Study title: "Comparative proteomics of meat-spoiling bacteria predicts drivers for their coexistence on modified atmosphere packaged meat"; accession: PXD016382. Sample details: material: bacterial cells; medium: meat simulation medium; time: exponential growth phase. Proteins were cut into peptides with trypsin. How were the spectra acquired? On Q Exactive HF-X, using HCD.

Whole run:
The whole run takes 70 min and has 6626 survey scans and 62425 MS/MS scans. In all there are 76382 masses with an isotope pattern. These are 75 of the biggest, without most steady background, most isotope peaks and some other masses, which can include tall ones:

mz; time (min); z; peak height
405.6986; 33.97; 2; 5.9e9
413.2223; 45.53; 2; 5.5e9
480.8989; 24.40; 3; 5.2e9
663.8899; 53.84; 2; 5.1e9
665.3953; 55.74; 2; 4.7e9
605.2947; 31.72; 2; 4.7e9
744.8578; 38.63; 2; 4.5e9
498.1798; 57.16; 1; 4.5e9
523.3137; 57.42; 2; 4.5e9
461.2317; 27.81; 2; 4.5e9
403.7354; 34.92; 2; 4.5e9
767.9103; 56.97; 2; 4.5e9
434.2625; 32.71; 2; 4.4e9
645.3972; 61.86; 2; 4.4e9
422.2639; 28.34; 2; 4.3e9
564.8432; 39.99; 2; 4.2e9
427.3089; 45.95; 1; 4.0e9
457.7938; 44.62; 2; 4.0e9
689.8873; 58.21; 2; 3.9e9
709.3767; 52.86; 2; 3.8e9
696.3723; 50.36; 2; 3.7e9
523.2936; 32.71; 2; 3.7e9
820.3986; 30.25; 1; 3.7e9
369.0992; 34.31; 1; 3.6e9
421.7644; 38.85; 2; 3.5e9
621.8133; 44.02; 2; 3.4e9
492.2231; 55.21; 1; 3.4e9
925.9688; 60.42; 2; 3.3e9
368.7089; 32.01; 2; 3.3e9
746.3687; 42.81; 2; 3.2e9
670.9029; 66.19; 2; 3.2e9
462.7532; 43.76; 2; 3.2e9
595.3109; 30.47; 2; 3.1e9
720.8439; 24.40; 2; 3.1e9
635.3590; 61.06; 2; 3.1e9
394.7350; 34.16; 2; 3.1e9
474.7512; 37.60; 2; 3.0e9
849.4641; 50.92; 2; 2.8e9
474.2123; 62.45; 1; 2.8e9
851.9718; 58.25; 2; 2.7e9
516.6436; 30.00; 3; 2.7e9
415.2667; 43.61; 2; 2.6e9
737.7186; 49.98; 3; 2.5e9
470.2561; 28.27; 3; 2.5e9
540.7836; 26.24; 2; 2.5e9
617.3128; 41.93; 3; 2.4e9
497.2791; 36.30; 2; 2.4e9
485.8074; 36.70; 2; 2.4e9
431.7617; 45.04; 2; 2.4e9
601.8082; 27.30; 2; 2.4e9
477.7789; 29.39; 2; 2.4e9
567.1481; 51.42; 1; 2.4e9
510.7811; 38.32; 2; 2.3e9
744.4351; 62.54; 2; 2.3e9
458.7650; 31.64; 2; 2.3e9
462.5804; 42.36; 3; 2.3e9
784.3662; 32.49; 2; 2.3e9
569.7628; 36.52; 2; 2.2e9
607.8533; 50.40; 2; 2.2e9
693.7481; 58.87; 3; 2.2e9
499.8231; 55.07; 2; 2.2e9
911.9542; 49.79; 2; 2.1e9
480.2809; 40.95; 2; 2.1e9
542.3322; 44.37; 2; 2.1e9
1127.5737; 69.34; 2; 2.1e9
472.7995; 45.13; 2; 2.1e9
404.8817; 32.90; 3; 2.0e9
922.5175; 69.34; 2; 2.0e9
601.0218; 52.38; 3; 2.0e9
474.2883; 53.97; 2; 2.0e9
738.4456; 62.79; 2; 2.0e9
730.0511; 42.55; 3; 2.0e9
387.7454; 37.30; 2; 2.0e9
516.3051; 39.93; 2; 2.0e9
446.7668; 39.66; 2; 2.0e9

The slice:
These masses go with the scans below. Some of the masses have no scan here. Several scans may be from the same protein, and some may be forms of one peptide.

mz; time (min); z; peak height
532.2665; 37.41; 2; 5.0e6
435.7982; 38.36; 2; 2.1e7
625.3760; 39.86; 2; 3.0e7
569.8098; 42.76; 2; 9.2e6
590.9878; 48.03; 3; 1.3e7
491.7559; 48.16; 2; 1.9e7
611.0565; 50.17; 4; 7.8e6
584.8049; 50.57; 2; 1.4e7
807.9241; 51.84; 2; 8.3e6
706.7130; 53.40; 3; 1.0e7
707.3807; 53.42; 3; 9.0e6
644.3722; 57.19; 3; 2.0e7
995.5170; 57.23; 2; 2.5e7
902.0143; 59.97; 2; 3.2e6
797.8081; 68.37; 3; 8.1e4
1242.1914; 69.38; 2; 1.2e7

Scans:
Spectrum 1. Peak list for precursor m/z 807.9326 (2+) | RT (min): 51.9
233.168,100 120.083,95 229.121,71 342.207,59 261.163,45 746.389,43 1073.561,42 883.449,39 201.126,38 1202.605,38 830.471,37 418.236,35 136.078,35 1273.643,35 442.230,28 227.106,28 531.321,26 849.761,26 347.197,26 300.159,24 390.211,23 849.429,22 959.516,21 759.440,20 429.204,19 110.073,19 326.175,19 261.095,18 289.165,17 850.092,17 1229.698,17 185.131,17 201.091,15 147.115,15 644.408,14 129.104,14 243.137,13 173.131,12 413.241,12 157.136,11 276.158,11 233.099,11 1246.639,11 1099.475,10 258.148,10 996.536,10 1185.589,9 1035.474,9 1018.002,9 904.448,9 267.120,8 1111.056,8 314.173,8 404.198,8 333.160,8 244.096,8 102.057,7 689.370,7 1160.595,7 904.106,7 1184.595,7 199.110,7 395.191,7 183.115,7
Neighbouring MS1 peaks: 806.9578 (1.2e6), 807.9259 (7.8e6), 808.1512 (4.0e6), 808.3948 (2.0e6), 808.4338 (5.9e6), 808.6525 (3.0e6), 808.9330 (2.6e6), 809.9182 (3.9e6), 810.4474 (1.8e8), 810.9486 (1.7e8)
Annotation: 147.115 y1+ | 276.158 y2+ | 347.197 y3+ | 418.236 y4+ | 531.321 y5+ | 644.408 y6+ | 759.440 y7+ | 830.471 y8+ | 959.516 y9+ | 1073.561 y10+ | 1202.605 y11+ | 1273.643 y12+ | 229.121 b2+ | 342.207 b3+ | 413.241 b4+ | 129.104 y1-H2O+ | 258.148 y2-H2O+ | 1184.595 y11-H2O+ | 1185.589 y11-NH3+ | 201.126 a2+ | 300.159 internal DLA | 314.173 internal LAE | 429.204 internal DLAE | 102.057 immonium E
Shortlist:
#1 IDLAENEADILAAEK: 90%

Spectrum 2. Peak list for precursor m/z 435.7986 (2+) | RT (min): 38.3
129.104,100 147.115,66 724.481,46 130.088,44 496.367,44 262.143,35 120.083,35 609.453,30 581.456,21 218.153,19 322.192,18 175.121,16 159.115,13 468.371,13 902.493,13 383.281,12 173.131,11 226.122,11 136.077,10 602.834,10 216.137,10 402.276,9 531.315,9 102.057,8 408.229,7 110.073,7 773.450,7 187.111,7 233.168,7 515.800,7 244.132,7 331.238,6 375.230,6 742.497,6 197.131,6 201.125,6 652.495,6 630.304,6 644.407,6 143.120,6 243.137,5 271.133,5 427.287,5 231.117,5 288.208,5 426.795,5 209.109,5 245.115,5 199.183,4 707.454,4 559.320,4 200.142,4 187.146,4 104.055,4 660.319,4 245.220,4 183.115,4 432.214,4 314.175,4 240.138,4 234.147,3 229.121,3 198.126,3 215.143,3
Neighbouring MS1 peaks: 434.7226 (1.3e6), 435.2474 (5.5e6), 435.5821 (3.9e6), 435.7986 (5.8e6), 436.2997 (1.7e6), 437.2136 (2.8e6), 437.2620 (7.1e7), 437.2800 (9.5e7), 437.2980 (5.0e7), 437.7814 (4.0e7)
Annotation: 147.115 y1+ | 262.143 y2+ | 375.230 y3+ | 383.281 b3+ | 496.367 b4+ | 609.453 b5+ | 724.481 b6+ | 129.104 y1-H2O+ | 130.088 y1-NH3+ | 244.132 y2-H2O+ | 245.115 y2-NH3+ | 707.454 b6-NH3+ | 468.371 a4+ | 581.456 a5+ | 426.795 precursor-H2O++ | 427.287 precursor-NH3++
Shortlist:
#1 RLIIIDK: 90%
Apparently also in the isolation window: VSSKEEIEALAK/3 at m/z 435.25, with 187.111 b2+ | 218.153 y2+ | 331.238 y3+ | 402.276 y4+ | 644.407 y6+ | 773.450 y7+ | 902.493 y8+

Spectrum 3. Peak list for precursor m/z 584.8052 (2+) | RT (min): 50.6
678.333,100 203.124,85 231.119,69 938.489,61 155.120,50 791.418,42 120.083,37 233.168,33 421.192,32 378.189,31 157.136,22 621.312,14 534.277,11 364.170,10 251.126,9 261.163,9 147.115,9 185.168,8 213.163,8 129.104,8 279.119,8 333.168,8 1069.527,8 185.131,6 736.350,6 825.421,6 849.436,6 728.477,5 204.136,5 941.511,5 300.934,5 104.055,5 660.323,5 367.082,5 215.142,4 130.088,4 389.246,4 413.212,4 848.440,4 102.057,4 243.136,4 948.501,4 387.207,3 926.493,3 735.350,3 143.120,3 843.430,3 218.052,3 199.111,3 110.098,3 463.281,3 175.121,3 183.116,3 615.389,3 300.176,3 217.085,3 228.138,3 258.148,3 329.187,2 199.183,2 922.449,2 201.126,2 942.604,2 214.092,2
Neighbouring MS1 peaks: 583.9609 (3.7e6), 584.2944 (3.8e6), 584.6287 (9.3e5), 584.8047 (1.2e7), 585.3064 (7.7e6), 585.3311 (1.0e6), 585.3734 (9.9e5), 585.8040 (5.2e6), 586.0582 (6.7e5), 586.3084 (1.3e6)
Annotation: 147.115 y1+ | 204.136 y2+ | 364.170 y3+ | 421.192 y4+ | 534.277 y5+ | 621.312 y6+ | 678.333 y7+ | 791.418 y8+ | 938.489 y9+ | 1069.527 y10+ | 231.119 b2+ | 378.189 b3+ | 129.104 y1-H2O+ | 130.088 y1-NH3+ | 660.323 y7-H2O+ | 387.207 y8-H2O++ | 203.124 a2+ | 183.116 internal SI-H2O | 201.126 internal SI | 233.168 internal FI-CO | 251.126 internal MF-CO | 258.148 internal IGS | 261.163 internal FI | 279.119 internal MF | 104.055 immonium M | 120.083 immonium F
Shortlist:
#1 VMFIGSIGC(+57.02)GK: 99%

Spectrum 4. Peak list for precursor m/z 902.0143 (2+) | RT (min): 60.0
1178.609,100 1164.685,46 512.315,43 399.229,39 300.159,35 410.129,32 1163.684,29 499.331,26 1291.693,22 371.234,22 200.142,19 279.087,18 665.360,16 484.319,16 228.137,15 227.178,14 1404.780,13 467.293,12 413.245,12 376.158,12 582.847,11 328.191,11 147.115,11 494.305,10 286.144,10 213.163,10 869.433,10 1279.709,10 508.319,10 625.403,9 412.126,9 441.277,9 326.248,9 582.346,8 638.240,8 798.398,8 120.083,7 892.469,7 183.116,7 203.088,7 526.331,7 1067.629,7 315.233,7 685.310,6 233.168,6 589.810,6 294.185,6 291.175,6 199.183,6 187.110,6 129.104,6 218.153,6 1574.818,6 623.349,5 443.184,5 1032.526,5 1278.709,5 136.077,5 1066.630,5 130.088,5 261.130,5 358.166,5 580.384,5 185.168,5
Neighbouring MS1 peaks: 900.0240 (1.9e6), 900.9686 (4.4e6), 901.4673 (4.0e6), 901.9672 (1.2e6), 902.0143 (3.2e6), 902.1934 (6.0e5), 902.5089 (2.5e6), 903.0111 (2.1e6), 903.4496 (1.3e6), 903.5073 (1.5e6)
Annotation: 147.115 y1+ | 494.305 y4+ | 623.349 y5+ | 1178.609 y10+ | 589.810 y10++ | 1291.693 y11+ | 1404.780 y12+ | 300.159 b3+ | 399.229 b4+ | 512.315 b5+ | 625.403 b6+ | 129.104 y1-H2O+ | 130.088 y1-NH3+ | 371.234 a4+ | 484.319 a5+ | 286.144 internal ADV | 326.248 internal VLL | 328.191 internal DVL | 358.166 internal EDI | 441.277 internal DVLL | 443.184 internal PTED | 685.310 internal PTEDIE | 136.077 immonium Y
Shortlist:
#1 LADVLLPTEDIELAYK: 90%
Apparently also in the isolation window: M(+15.99)MMIDPPEILDPAIAK/2 at m/z 900.97, with 218.153 y2+ | 279.087 b2+ | 410.129 b3+ | 499.331 y5+ | 638.240 b5+ | 1066.630 y10+ | 1163.684 y11+ | 1278.709 y12+

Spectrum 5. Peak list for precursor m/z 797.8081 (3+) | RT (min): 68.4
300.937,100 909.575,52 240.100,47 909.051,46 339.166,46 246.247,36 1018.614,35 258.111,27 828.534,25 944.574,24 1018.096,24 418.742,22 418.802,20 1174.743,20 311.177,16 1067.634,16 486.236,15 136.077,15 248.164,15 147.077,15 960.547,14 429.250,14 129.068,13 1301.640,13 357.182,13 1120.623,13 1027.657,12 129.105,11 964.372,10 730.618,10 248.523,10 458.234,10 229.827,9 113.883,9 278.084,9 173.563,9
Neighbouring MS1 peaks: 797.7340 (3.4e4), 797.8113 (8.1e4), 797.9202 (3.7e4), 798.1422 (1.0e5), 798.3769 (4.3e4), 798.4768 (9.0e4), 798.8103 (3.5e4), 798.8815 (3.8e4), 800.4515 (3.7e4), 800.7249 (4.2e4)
Annotation: 248.164 y2+ | 828.534 y8+ | 1027.657 y10+ | 1174.743 y11+ | 909.051 y17++ | 944.574 y18++ | 1018.096 y19++ | 1067.634 y20++ | 258.111 b2+ | 357.182 b3+ | 129.105 y1-H2O+ | 240.100 b2-H2O+ | 339.166 b3-H2O+ | 486.236 b4-H2O+ | 429.250 internal FAPL
Shortlist:
#1 EQVFAPLFATLFAKPTIGIVTK: 90%

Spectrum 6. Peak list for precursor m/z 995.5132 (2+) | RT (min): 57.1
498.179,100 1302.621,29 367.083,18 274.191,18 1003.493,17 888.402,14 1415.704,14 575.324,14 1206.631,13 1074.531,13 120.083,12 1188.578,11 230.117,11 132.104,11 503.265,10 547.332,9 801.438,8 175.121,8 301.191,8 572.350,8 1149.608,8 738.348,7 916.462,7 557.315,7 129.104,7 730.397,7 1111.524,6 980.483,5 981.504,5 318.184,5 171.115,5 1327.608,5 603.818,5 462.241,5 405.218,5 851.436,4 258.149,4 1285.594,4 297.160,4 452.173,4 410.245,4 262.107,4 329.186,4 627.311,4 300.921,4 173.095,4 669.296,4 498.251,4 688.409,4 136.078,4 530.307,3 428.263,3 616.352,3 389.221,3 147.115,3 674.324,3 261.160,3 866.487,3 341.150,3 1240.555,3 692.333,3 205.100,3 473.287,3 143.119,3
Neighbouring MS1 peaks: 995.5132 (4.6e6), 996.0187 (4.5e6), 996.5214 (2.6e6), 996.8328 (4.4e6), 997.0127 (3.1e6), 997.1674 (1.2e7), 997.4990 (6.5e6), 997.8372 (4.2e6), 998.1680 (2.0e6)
Annotation: 175.121 y1+ | 274.191 y2+ | 389.221 y3+ | 503.265 y4+ | 616.352 y5+ | 730.397 y6+ | 801.438 y7+ | 916.462 y8+ | 1003.493 y9+ | 1074.531 y10+ | 1188.578 y11+ | 1302.621 y12+ | 1415.704 y13+ | 171.115 b2+ | 318.184 b3+ | 405.218 b4+ | 462.241 b5+ | 575.324 b6+ | 688.409 b7+ | 1285.594 y12-NH3+ | 557.315 b6-H2O+ | 143.119 a2+ | 547.332 a6+ | 258.149 internal SGL | 120.083 immonium F
Shortlist:
#1 GLFSGLINNASDANINDVR: 99%

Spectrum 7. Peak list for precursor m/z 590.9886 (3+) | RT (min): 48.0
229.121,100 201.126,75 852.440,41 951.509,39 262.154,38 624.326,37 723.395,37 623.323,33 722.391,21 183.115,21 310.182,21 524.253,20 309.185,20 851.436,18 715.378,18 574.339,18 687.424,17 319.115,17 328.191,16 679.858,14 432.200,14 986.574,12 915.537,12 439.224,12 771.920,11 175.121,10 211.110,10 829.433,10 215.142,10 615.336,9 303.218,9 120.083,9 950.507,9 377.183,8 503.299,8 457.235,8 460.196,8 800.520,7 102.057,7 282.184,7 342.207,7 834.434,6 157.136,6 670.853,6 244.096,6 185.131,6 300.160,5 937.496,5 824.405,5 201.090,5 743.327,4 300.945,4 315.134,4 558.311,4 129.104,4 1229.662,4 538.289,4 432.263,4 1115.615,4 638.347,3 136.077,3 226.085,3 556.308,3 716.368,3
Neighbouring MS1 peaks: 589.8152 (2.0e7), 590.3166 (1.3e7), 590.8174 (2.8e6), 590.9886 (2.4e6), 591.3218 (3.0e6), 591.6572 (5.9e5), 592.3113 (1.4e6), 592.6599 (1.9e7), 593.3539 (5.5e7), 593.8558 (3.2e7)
Against scan 1, the neutral mass is about 156.09 Da heavier. The peaks in common include that scan's b2+ and b3+. Moved by the same mass: scan 1's y3+ to 503.299 (y4+ here), y4+ to 574.339 (y5+ here), y5+ to 687.424 (y6+ here), y7+ to 915.537 (y8+ here), y8+ to 986.574 (y9+ here).
Annotation: 175.121 y1+ | 303.218 y2+ | 432.263 y3+ | 503.299 y4+ | 574.339 y5+ | 687.424 y6+ | 915.537 y8+ | 986.574 y9+ | 1115.615 y10+ | 558.311 y10++ | 1229.662 y11+ | 615.336 y11++ | 679.858 y12++ | 715.378 y13++ | 771.920 y14++ | 829.433 y15++ | 229.121 b2+ | 342.207 b3+ | 670.853 y12-H2O++ | 211.110 b2-H2O+ | 201.126 a2+ | 300.160 internal DLA | 315.134 internal AEN | 102.057 immonium E
Shortlist:
#1 IDLAENEADILAAEKR: 99%
Apparently also in the isolation window: EVVEVVFDSR/2 at m/z 589.81, with 262.154 y2+ | 328.191 b3+ | 377.183 y3+ | 457.235 b4+ | 524.253 y4+ | 556.308 b5+ | 623.323 y5+ | 722.391 y6+ | 851.436 y7+ | 950.507 y8+

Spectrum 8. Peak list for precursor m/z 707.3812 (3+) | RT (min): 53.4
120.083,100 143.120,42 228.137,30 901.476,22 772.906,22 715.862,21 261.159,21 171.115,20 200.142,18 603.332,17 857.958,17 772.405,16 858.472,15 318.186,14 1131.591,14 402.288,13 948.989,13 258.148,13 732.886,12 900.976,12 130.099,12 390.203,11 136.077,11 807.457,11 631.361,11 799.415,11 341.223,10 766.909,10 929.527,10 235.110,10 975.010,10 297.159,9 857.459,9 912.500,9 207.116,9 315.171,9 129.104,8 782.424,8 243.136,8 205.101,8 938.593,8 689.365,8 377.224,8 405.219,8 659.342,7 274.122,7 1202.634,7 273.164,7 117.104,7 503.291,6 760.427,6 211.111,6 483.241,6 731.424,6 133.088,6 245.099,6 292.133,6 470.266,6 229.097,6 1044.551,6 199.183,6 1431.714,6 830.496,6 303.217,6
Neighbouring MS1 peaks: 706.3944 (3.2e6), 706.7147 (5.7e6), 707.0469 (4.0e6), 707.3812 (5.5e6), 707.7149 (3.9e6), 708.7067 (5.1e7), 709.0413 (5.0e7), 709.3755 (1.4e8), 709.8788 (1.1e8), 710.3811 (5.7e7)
Annotation: 303.217 y2+ | 402.288 y3+ | 631.361 y5+ | 929.527 y8+ | 1044.551 y9+ | 1131.591 y10+ | 1202.634 y11+ | 715.862 y13++ | 772.405 y14++ | 857.459 y16++ | 900.976 y17++ | 171.115 b2+ | 318.186 b3+ | 405.219 b4+ | 129.104 y1-H2O+ | 912.500 y8-NH3+ | 143.120 a2+ | 377.224 a4+ | 200.142 internal IN-CO | 207.116 internal FS-CO | 228.137 internal IN | 229.097 internal NN | 235.110 internal FS | 258.148 internal SGL | 274.122 internal FSG-H2O | 292.133 internal FSG | 341.223 internal LIN | 120.083 immonium F | 772.906 y14++ M+1 | 857.958 y16++ M+1 | 901.476 y17++ M+1
Shortlist:
#1 GLFSGLINNASDANINDVRK selected as M+2: 99%

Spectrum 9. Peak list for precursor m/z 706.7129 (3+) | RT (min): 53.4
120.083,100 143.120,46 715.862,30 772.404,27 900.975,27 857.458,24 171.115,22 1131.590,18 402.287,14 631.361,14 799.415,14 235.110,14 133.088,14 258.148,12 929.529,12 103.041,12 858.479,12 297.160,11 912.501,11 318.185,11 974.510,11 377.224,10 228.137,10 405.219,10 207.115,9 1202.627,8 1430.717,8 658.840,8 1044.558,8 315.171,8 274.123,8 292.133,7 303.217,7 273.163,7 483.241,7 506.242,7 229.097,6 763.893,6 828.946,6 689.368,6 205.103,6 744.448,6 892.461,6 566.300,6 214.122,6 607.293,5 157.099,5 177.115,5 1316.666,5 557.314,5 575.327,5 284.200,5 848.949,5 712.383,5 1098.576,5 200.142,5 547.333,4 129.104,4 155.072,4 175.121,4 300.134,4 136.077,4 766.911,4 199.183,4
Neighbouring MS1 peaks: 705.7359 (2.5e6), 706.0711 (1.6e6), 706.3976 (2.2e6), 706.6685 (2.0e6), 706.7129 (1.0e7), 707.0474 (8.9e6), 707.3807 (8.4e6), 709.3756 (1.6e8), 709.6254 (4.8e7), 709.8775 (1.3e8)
Compared with scan 6, the neutral mass is about 128.11 Da heavier. Recurring here: that scan's b2+, b3+, b4+ and b6+. Shifted by that mass: that scan's y2+ to 402.287 (y3+ here), y4+ to 631.361 (y5+ here), y5+ to 744.448 (y6+ here), y7+ to 929.529 (y8+ here), y8+ to 1044.558 (y9+ here).
Annotation: 303.217 y2+ | 402.287 y3+ | 631.361 y5+ | 744.448 y6+ | 929.529 y8+ | 1044.558 y9+ | 1131.590 y10+ | 566.300 y10++ | 1202.627 y11+ | 1316.666 y12+ | 658.840 y12++ | 1430.717 y13+ | 715.862 y13++ | 772.404 y14++ | 828.946 y15++ | 857.458 y16++ | 900.975 y17++ | 974.510 y18++ | 171.115 b2+ | 318.185 b3+ | 405.219 b4+ | 575.327 b6+ | 129.104 y1-H2O+ | 912.501 y8-NH3+ | 763.893 y14-NH3++ | 848.949 y16-NH3++ | 892.461 y17-NH3++ | 557.314 b6-H2O+ | 143.120 a2+ | 377.224 a4+ | 547.333 a6+ | 200.142 internal IN-CO | 207.115 internal FS-CO | 228.137 internal IN | 229.097 internal NN | 235.110 internal FS | 258.148 internal SGL | 274.123 internal FSG-H2O | 284.200 internal GLI | 292.133 internal FSG | 300.134 internal NNA | 120.083 immonium F
Shortlist:
#1 GLFSGLINNASDANINDVRK: 99%

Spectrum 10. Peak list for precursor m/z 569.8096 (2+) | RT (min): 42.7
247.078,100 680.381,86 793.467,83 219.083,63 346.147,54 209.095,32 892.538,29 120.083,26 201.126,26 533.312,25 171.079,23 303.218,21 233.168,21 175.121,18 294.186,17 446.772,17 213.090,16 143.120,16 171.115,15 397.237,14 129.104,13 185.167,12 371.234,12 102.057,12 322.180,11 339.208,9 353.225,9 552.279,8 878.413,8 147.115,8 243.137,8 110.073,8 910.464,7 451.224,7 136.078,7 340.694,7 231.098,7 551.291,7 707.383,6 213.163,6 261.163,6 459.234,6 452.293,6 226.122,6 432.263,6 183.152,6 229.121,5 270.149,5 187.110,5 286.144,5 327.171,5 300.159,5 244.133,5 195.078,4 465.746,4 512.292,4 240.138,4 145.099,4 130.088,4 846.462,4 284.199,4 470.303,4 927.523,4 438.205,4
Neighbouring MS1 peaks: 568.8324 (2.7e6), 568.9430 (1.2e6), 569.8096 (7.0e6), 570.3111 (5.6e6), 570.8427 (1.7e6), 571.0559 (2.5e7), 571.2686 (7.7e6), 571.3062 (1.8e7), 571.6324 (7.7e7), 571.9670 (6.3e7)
Annotation: 175.121 y1+ | 303.218 y2+ | 432.263 y3+ | 533.312 y4+ | 680.381 y5+ | 340.694 y5++ | 793.467 y6+ | 397.237 y6++ | 892.538 y7+ | 446.772 y7++ | 512.292 y8++ | 247.078 b2+ | 346.147 b3+ | 459.234 b4+ | 219.083 a2+ | 185.167 internal VI-CO | 213.163 internal VI | 233.168 internal IF-CO | 261.163 internal IF | 102.057 immonium E | 120.083 immonium F
Shortlist:
#1 DMVIFTEKR: 99%

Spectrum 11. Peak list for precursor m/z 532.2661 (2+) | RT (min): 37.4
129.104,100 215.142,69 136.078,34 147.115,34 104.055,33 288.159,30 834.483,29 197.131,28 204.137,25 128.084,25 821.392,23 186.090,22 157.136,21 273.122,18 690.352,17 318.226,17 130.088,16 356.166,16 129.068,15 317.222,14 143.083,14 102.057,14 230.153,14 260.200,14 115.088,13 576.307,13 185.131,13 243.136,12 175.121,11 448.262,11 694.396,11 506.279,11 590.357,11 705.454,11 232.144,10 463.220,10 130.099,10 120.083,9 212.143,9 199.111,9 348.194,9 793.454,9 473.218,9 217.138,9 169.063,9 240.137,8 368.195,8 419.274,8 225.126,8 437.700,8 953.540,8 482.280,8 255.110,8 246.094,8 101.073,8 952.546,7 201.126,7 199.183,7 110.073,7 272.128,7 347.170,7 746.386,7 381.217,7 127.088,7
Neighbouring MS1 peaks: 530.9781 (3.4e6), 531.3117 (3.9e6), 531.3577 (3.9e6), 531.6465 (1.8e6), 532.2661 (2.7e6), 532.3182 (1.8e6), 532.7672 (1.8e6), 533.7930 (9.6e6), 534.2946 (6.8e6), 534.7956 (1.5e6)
Annotation: none made
Shortlist: unidentified

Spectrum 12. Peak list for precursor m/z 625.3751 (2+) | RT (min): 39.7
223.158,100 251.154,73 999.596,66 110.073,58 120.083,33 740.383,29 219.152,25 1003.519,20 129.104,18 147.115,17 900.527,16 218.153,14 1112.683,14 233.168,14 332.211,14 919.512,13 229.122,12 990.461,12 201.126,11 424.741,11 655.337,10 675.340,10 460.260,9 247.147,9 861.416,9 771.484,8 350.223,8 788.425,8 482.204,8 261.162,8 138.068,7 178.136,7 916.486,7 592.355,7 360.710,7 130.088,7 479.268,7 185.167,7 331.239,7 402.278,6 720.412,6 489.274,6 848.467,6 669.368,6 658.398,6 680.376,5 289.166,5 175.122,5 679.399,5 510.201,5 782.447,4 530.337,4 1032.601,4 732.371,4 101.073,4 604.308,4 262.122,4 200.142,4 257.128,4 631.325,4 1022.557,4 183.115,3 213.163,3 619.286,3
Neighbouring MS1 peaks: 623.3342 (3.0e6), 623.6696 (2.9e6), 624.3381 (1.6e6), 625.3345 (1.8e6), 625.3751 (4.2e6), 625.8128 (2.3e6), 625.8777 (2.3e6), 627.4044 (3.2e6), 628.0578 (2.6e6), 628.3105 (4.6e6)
Annotation: 147.115 y1+ | 218.153 y2+ | 331.239 y3+ | 402.278 y4+ | 530.337 y5+ | 658.398 y6+ | 771.484 y7+ | 900.527 y8+ | 999.596 y9+ | 1112.683 y10+ | 251.154 b2+ | 350.223 b3+ | 479.268 b4+ | 592.355 b5+ | 720.412 b6+ | 360.710 b6++ | 848.467 b7+ | 424.741 b7++ | 919.512 b8+ | 460.260 b8++ | 1032.601 b9+ | 129.104 y1-H2O+ | 130.088 y1-NH3+ | 200.142 y2-H2O+ | 201.126 y2-NH3+ | 332.211 b3-H2O+ | 223.158 a2+ | 185.167 internal IV-CO | 213.163 internal IV | 229.122 internal VE | 257.128 internal QQ | 101.073 immonium Q | 110.073 immonium H
Shortlist:
#1 HIVEIQQALAK: 99%

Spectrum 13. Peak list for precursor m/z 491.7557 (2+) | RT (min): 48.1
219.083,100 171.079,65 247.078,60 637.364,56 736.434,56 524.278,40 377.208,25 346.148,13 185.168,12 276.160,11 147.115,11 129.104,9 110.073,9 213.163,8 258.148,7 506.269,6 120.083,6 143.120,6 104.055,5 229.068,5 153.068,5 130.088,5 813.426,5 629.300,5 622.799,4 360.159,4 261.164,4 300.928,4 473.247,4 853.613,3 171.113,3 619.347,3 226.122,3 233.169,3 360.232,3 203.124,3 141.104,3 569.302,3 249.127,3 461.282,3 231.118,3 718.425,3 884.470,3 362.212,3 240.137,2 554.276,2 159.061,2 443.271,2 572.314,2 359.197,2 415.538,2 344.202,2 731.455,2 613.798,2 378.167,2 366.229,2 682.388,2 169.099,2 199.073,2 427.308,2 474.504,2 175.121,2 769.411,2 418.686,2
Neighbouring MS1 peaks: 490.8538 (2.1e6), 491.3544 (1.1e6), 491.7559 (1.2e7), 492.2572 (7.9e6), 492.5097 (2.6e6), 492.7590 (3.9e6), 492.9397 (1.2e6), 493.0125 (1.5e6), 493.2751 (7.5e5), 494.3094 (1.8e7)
Relative to scan 10, this peptide measures about 156.11 Da lighter. Recurring here: scan 10's b2+ and b3+. Moved by the same mass: that scan's y2+ to 147.115 (y1+ here), y3+ to 276.160 (y2+ here), y4+ to 377.208 (y3+ here), y5+ to 524.278 (y4+ here), y6+ to 637.364 (y5+ here).
Annotation: 147.115 y1+ | 276.160 y2+ | 377.208 y3+ | 524.278 y4+ | 637.364 y5+ | 736.434 y6+ | 247.078 b2+ | 346.148 b3+ | 129.104 y1-H2O+ | 130.088 y1-NH3+ | 258.148 y2-H2O+ | 359.197 y3-H2O+ | 506.269 y4-H2O+ | 718.425 y6-H2O+ | 229.068 b2-H2O+ | 219.083 a2+ | 185.168 internal VI-CO | 203.124 internal MV-CO | 213.163 internal VI | 231.118 internal MV | 233.169 internal IF-CO | 249.127 internal FT | 261.164 internal IF | 344.202 internal IFT-H2O | 360.232 internal VIF | 362.212 internal IFT | 461.282 internal VIFT | 104.055 immonium M | 120.083 immonium F
Shortlist:
#1 DMVIFTEK: 99%

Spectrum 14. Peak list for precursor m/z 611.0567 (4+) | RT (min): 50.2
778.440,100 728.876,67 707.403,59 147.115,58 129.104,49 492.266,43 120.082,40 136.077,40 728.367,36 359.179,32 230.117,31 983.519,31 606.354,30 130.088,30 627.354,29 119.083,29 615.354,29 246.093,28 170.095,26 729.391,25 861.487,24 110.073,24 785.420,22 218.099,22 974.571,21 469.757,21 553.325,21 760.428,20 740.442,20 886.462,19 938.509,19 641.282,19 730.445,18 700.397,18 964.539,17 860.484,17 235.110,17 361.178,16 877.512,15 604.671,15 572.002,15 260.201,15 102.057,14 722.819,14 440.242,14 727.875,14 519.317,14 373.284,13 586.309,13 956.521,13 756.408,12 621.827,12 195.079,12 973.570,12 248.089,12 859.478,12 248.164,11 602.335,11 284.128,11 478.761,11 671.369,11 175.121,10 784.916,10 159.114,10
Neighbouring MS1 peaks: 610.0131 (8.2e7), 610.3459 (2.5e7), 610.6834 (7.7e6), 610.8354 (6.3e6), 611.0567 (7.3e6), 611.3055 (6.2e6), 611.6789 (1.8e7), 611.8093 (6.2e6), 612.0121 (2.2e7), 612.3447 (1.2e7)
Annotation: 175.121 y1+ | 440.242 y3+ | 553.325 y4+ | 700.397 y5+ | 886.462 y7+ | 983.519 y8+ | 492.266 y8++ | 230.117 b2+ | 284.128 b3-NH3+ | 102.057 immonium E | 110.073 immonium H | 120.082 immonium F
Shortlist:
#1 TQAVQFHADMIDTPGEFIQHR: 90%
Apparently also in the isolation window: ANKAELIESVATSTGLTK/3 at m/z 611.68, with 147.115 y1+ | 248.164 y2+ | 519.317 y5+ | 606.354 y6+ | 627.354 b6+ | 707.403 y7+ | 740.442 b7+ | 778.440 y8+ | 877.512 y9+ | 956.521 b9+ | 964.539 y10+

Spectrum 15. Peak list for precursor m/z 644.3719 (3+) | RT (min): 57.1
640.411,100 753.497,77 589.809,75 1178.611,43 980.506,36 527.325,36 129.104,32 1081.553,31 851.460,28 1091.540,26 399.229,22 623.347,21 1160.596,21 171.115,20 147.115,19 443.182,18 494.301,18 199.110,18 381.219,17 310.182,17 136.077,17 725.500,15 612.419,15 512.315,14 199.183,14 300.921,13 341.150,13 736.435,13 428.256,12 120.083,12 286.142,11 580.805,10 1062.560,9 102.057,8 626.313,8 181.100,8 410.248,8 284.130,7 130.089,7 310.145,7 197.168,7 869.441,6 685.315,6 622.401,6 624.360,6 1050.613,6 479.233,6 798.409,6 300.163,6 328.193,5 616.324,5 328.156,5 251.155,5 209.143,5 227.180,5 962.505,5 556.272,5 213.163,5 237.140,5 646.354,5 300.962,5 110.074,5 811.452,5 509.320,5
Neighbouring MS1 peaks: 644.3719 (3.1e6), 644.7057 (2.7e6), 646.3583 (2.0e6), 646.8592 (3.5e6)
Relative to scan 4, the neutral mass is about 128.08 Da heavier. The peaks in common include scan 4's y1+, y4+, y5+, y10+ and y10++. Shifted by that mass: that scan's b6+ to 753.497 (b7+ here).
Annotation: 147.115 y1+ | 310.182 y2+ | 381.219 y3+ | 494.301 y4+ | 623.347 y5+ | 736.435 y6+ | 851.460 y7+ | 980.506 y8+ | 1081.553 y9+ | 1178.611 y10+ | 589.809 y10++ | 646.354 y11++ | 428.256 b4+ | 527.325 b5+ | 640.411 b6+ | 753.497 b7+ | 129.104 y1-H2O+ | 130.089 y1-NH3+ | 962.505 y8-H2O+ | 1160.596 y10-H2O+ | 580.805 y10-H2O++ | 410.248 b4-H2O+ | 509.320 b5-H2O+ | 622.401 b6-H2O+ | 612.419 a6+ | 725.500 a7+ | 171.115 internal PT-CO | 181.100 internal PT-H2O | 199.110 internal PT | 199.183 internal LL-CO | 213.163 internal VL | 227.180 internal LL | 286.142 internal ADV | 310.145 internal PTE-H2O | 328.156 internal PTE | 328.193 internal DVL | 399.229 internal LADV | 443.182 internal PTED | 556.272 internal PTEDI | 685.315 internal PTEDIE | 102.057 immonium E | 136.077 immonium Y
Shortlist:
#1 KLADVLLPTEDIELAYK: 99%

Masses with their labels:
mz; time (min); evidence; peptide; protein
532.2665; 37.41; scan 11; unknown; -
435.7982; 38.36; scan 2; RLIIIDK; PH domain-containing protein (A0AAW9K052)
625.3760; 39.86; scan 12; HIVEIQQALAK; PH domain-containing protein (A0AAW9K052)
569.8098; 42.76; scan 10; DMVIFTEKR; PH domain-containing protein (A0AAW9K052)
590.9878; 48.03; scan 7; IDLAENEADILAAEKR; EutP/PduV family microcompartment system protein (A0AAW9K303)
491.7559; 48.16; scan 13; DMVIFTEK; PH domain-containing protein (A0AAW9K052)
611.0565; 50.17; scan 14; TQAVQFHADMIDTPGEFIQHR; EutP/PduV family microcompartment system protein (A0AAW9K303)
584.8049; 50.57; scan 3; VMFIGSIGC(+57.02)GK; EutP/PduV family microcompartment system protein (A0AAW9K303)
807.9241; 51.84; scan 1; IDLAENEADILAAEK; EutP/PduV family microcompartment system protein (A0AAW9K303)
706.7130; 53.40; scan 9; GLFSGLINNASDANINDVRK; PH domain-containing protein (A0AAW9K052)
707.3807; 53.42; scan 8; GLFSGLINNASDANINDVRK selected as M+2; PH domain-containing protein (A0AAW9K052)
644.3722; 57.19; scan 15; KLADVLLPTEDIELAYK; PH domain-containing protein (A0AAW9K052)
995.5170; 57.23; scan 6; GLFSGLINNASDANINDVR; PH domain-containing protein (A0AAW9K052)
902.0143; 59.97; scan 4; LADVLLPTEDIELAYK; PH domain-containing protein (A0AAW9K052)
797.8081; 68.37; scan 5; EQVFAPLFATLFAKPTIGIVTK; EutP/PduV family microcompartment system protein (A0AAW9K303)
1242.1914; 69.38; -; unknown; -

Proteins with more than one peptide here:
- Scans 1, 3, 5, 7 and 14: 5 peptides of EutP/PduV family microcompartment system protein (RAK27_04020, A0AAW9K303). These scans cover residues 4-14, 31-51 and 77-114 of its 142 residues.
- Scans 2, 4, 6, 8, 9, 10, 12, 13 and 15: 8 peptides of PH domain-containing protein (RAK27_10645, A0AAW9K052). These scans cover residues 2-38, 42-56 and 112-122 of its 125 residues.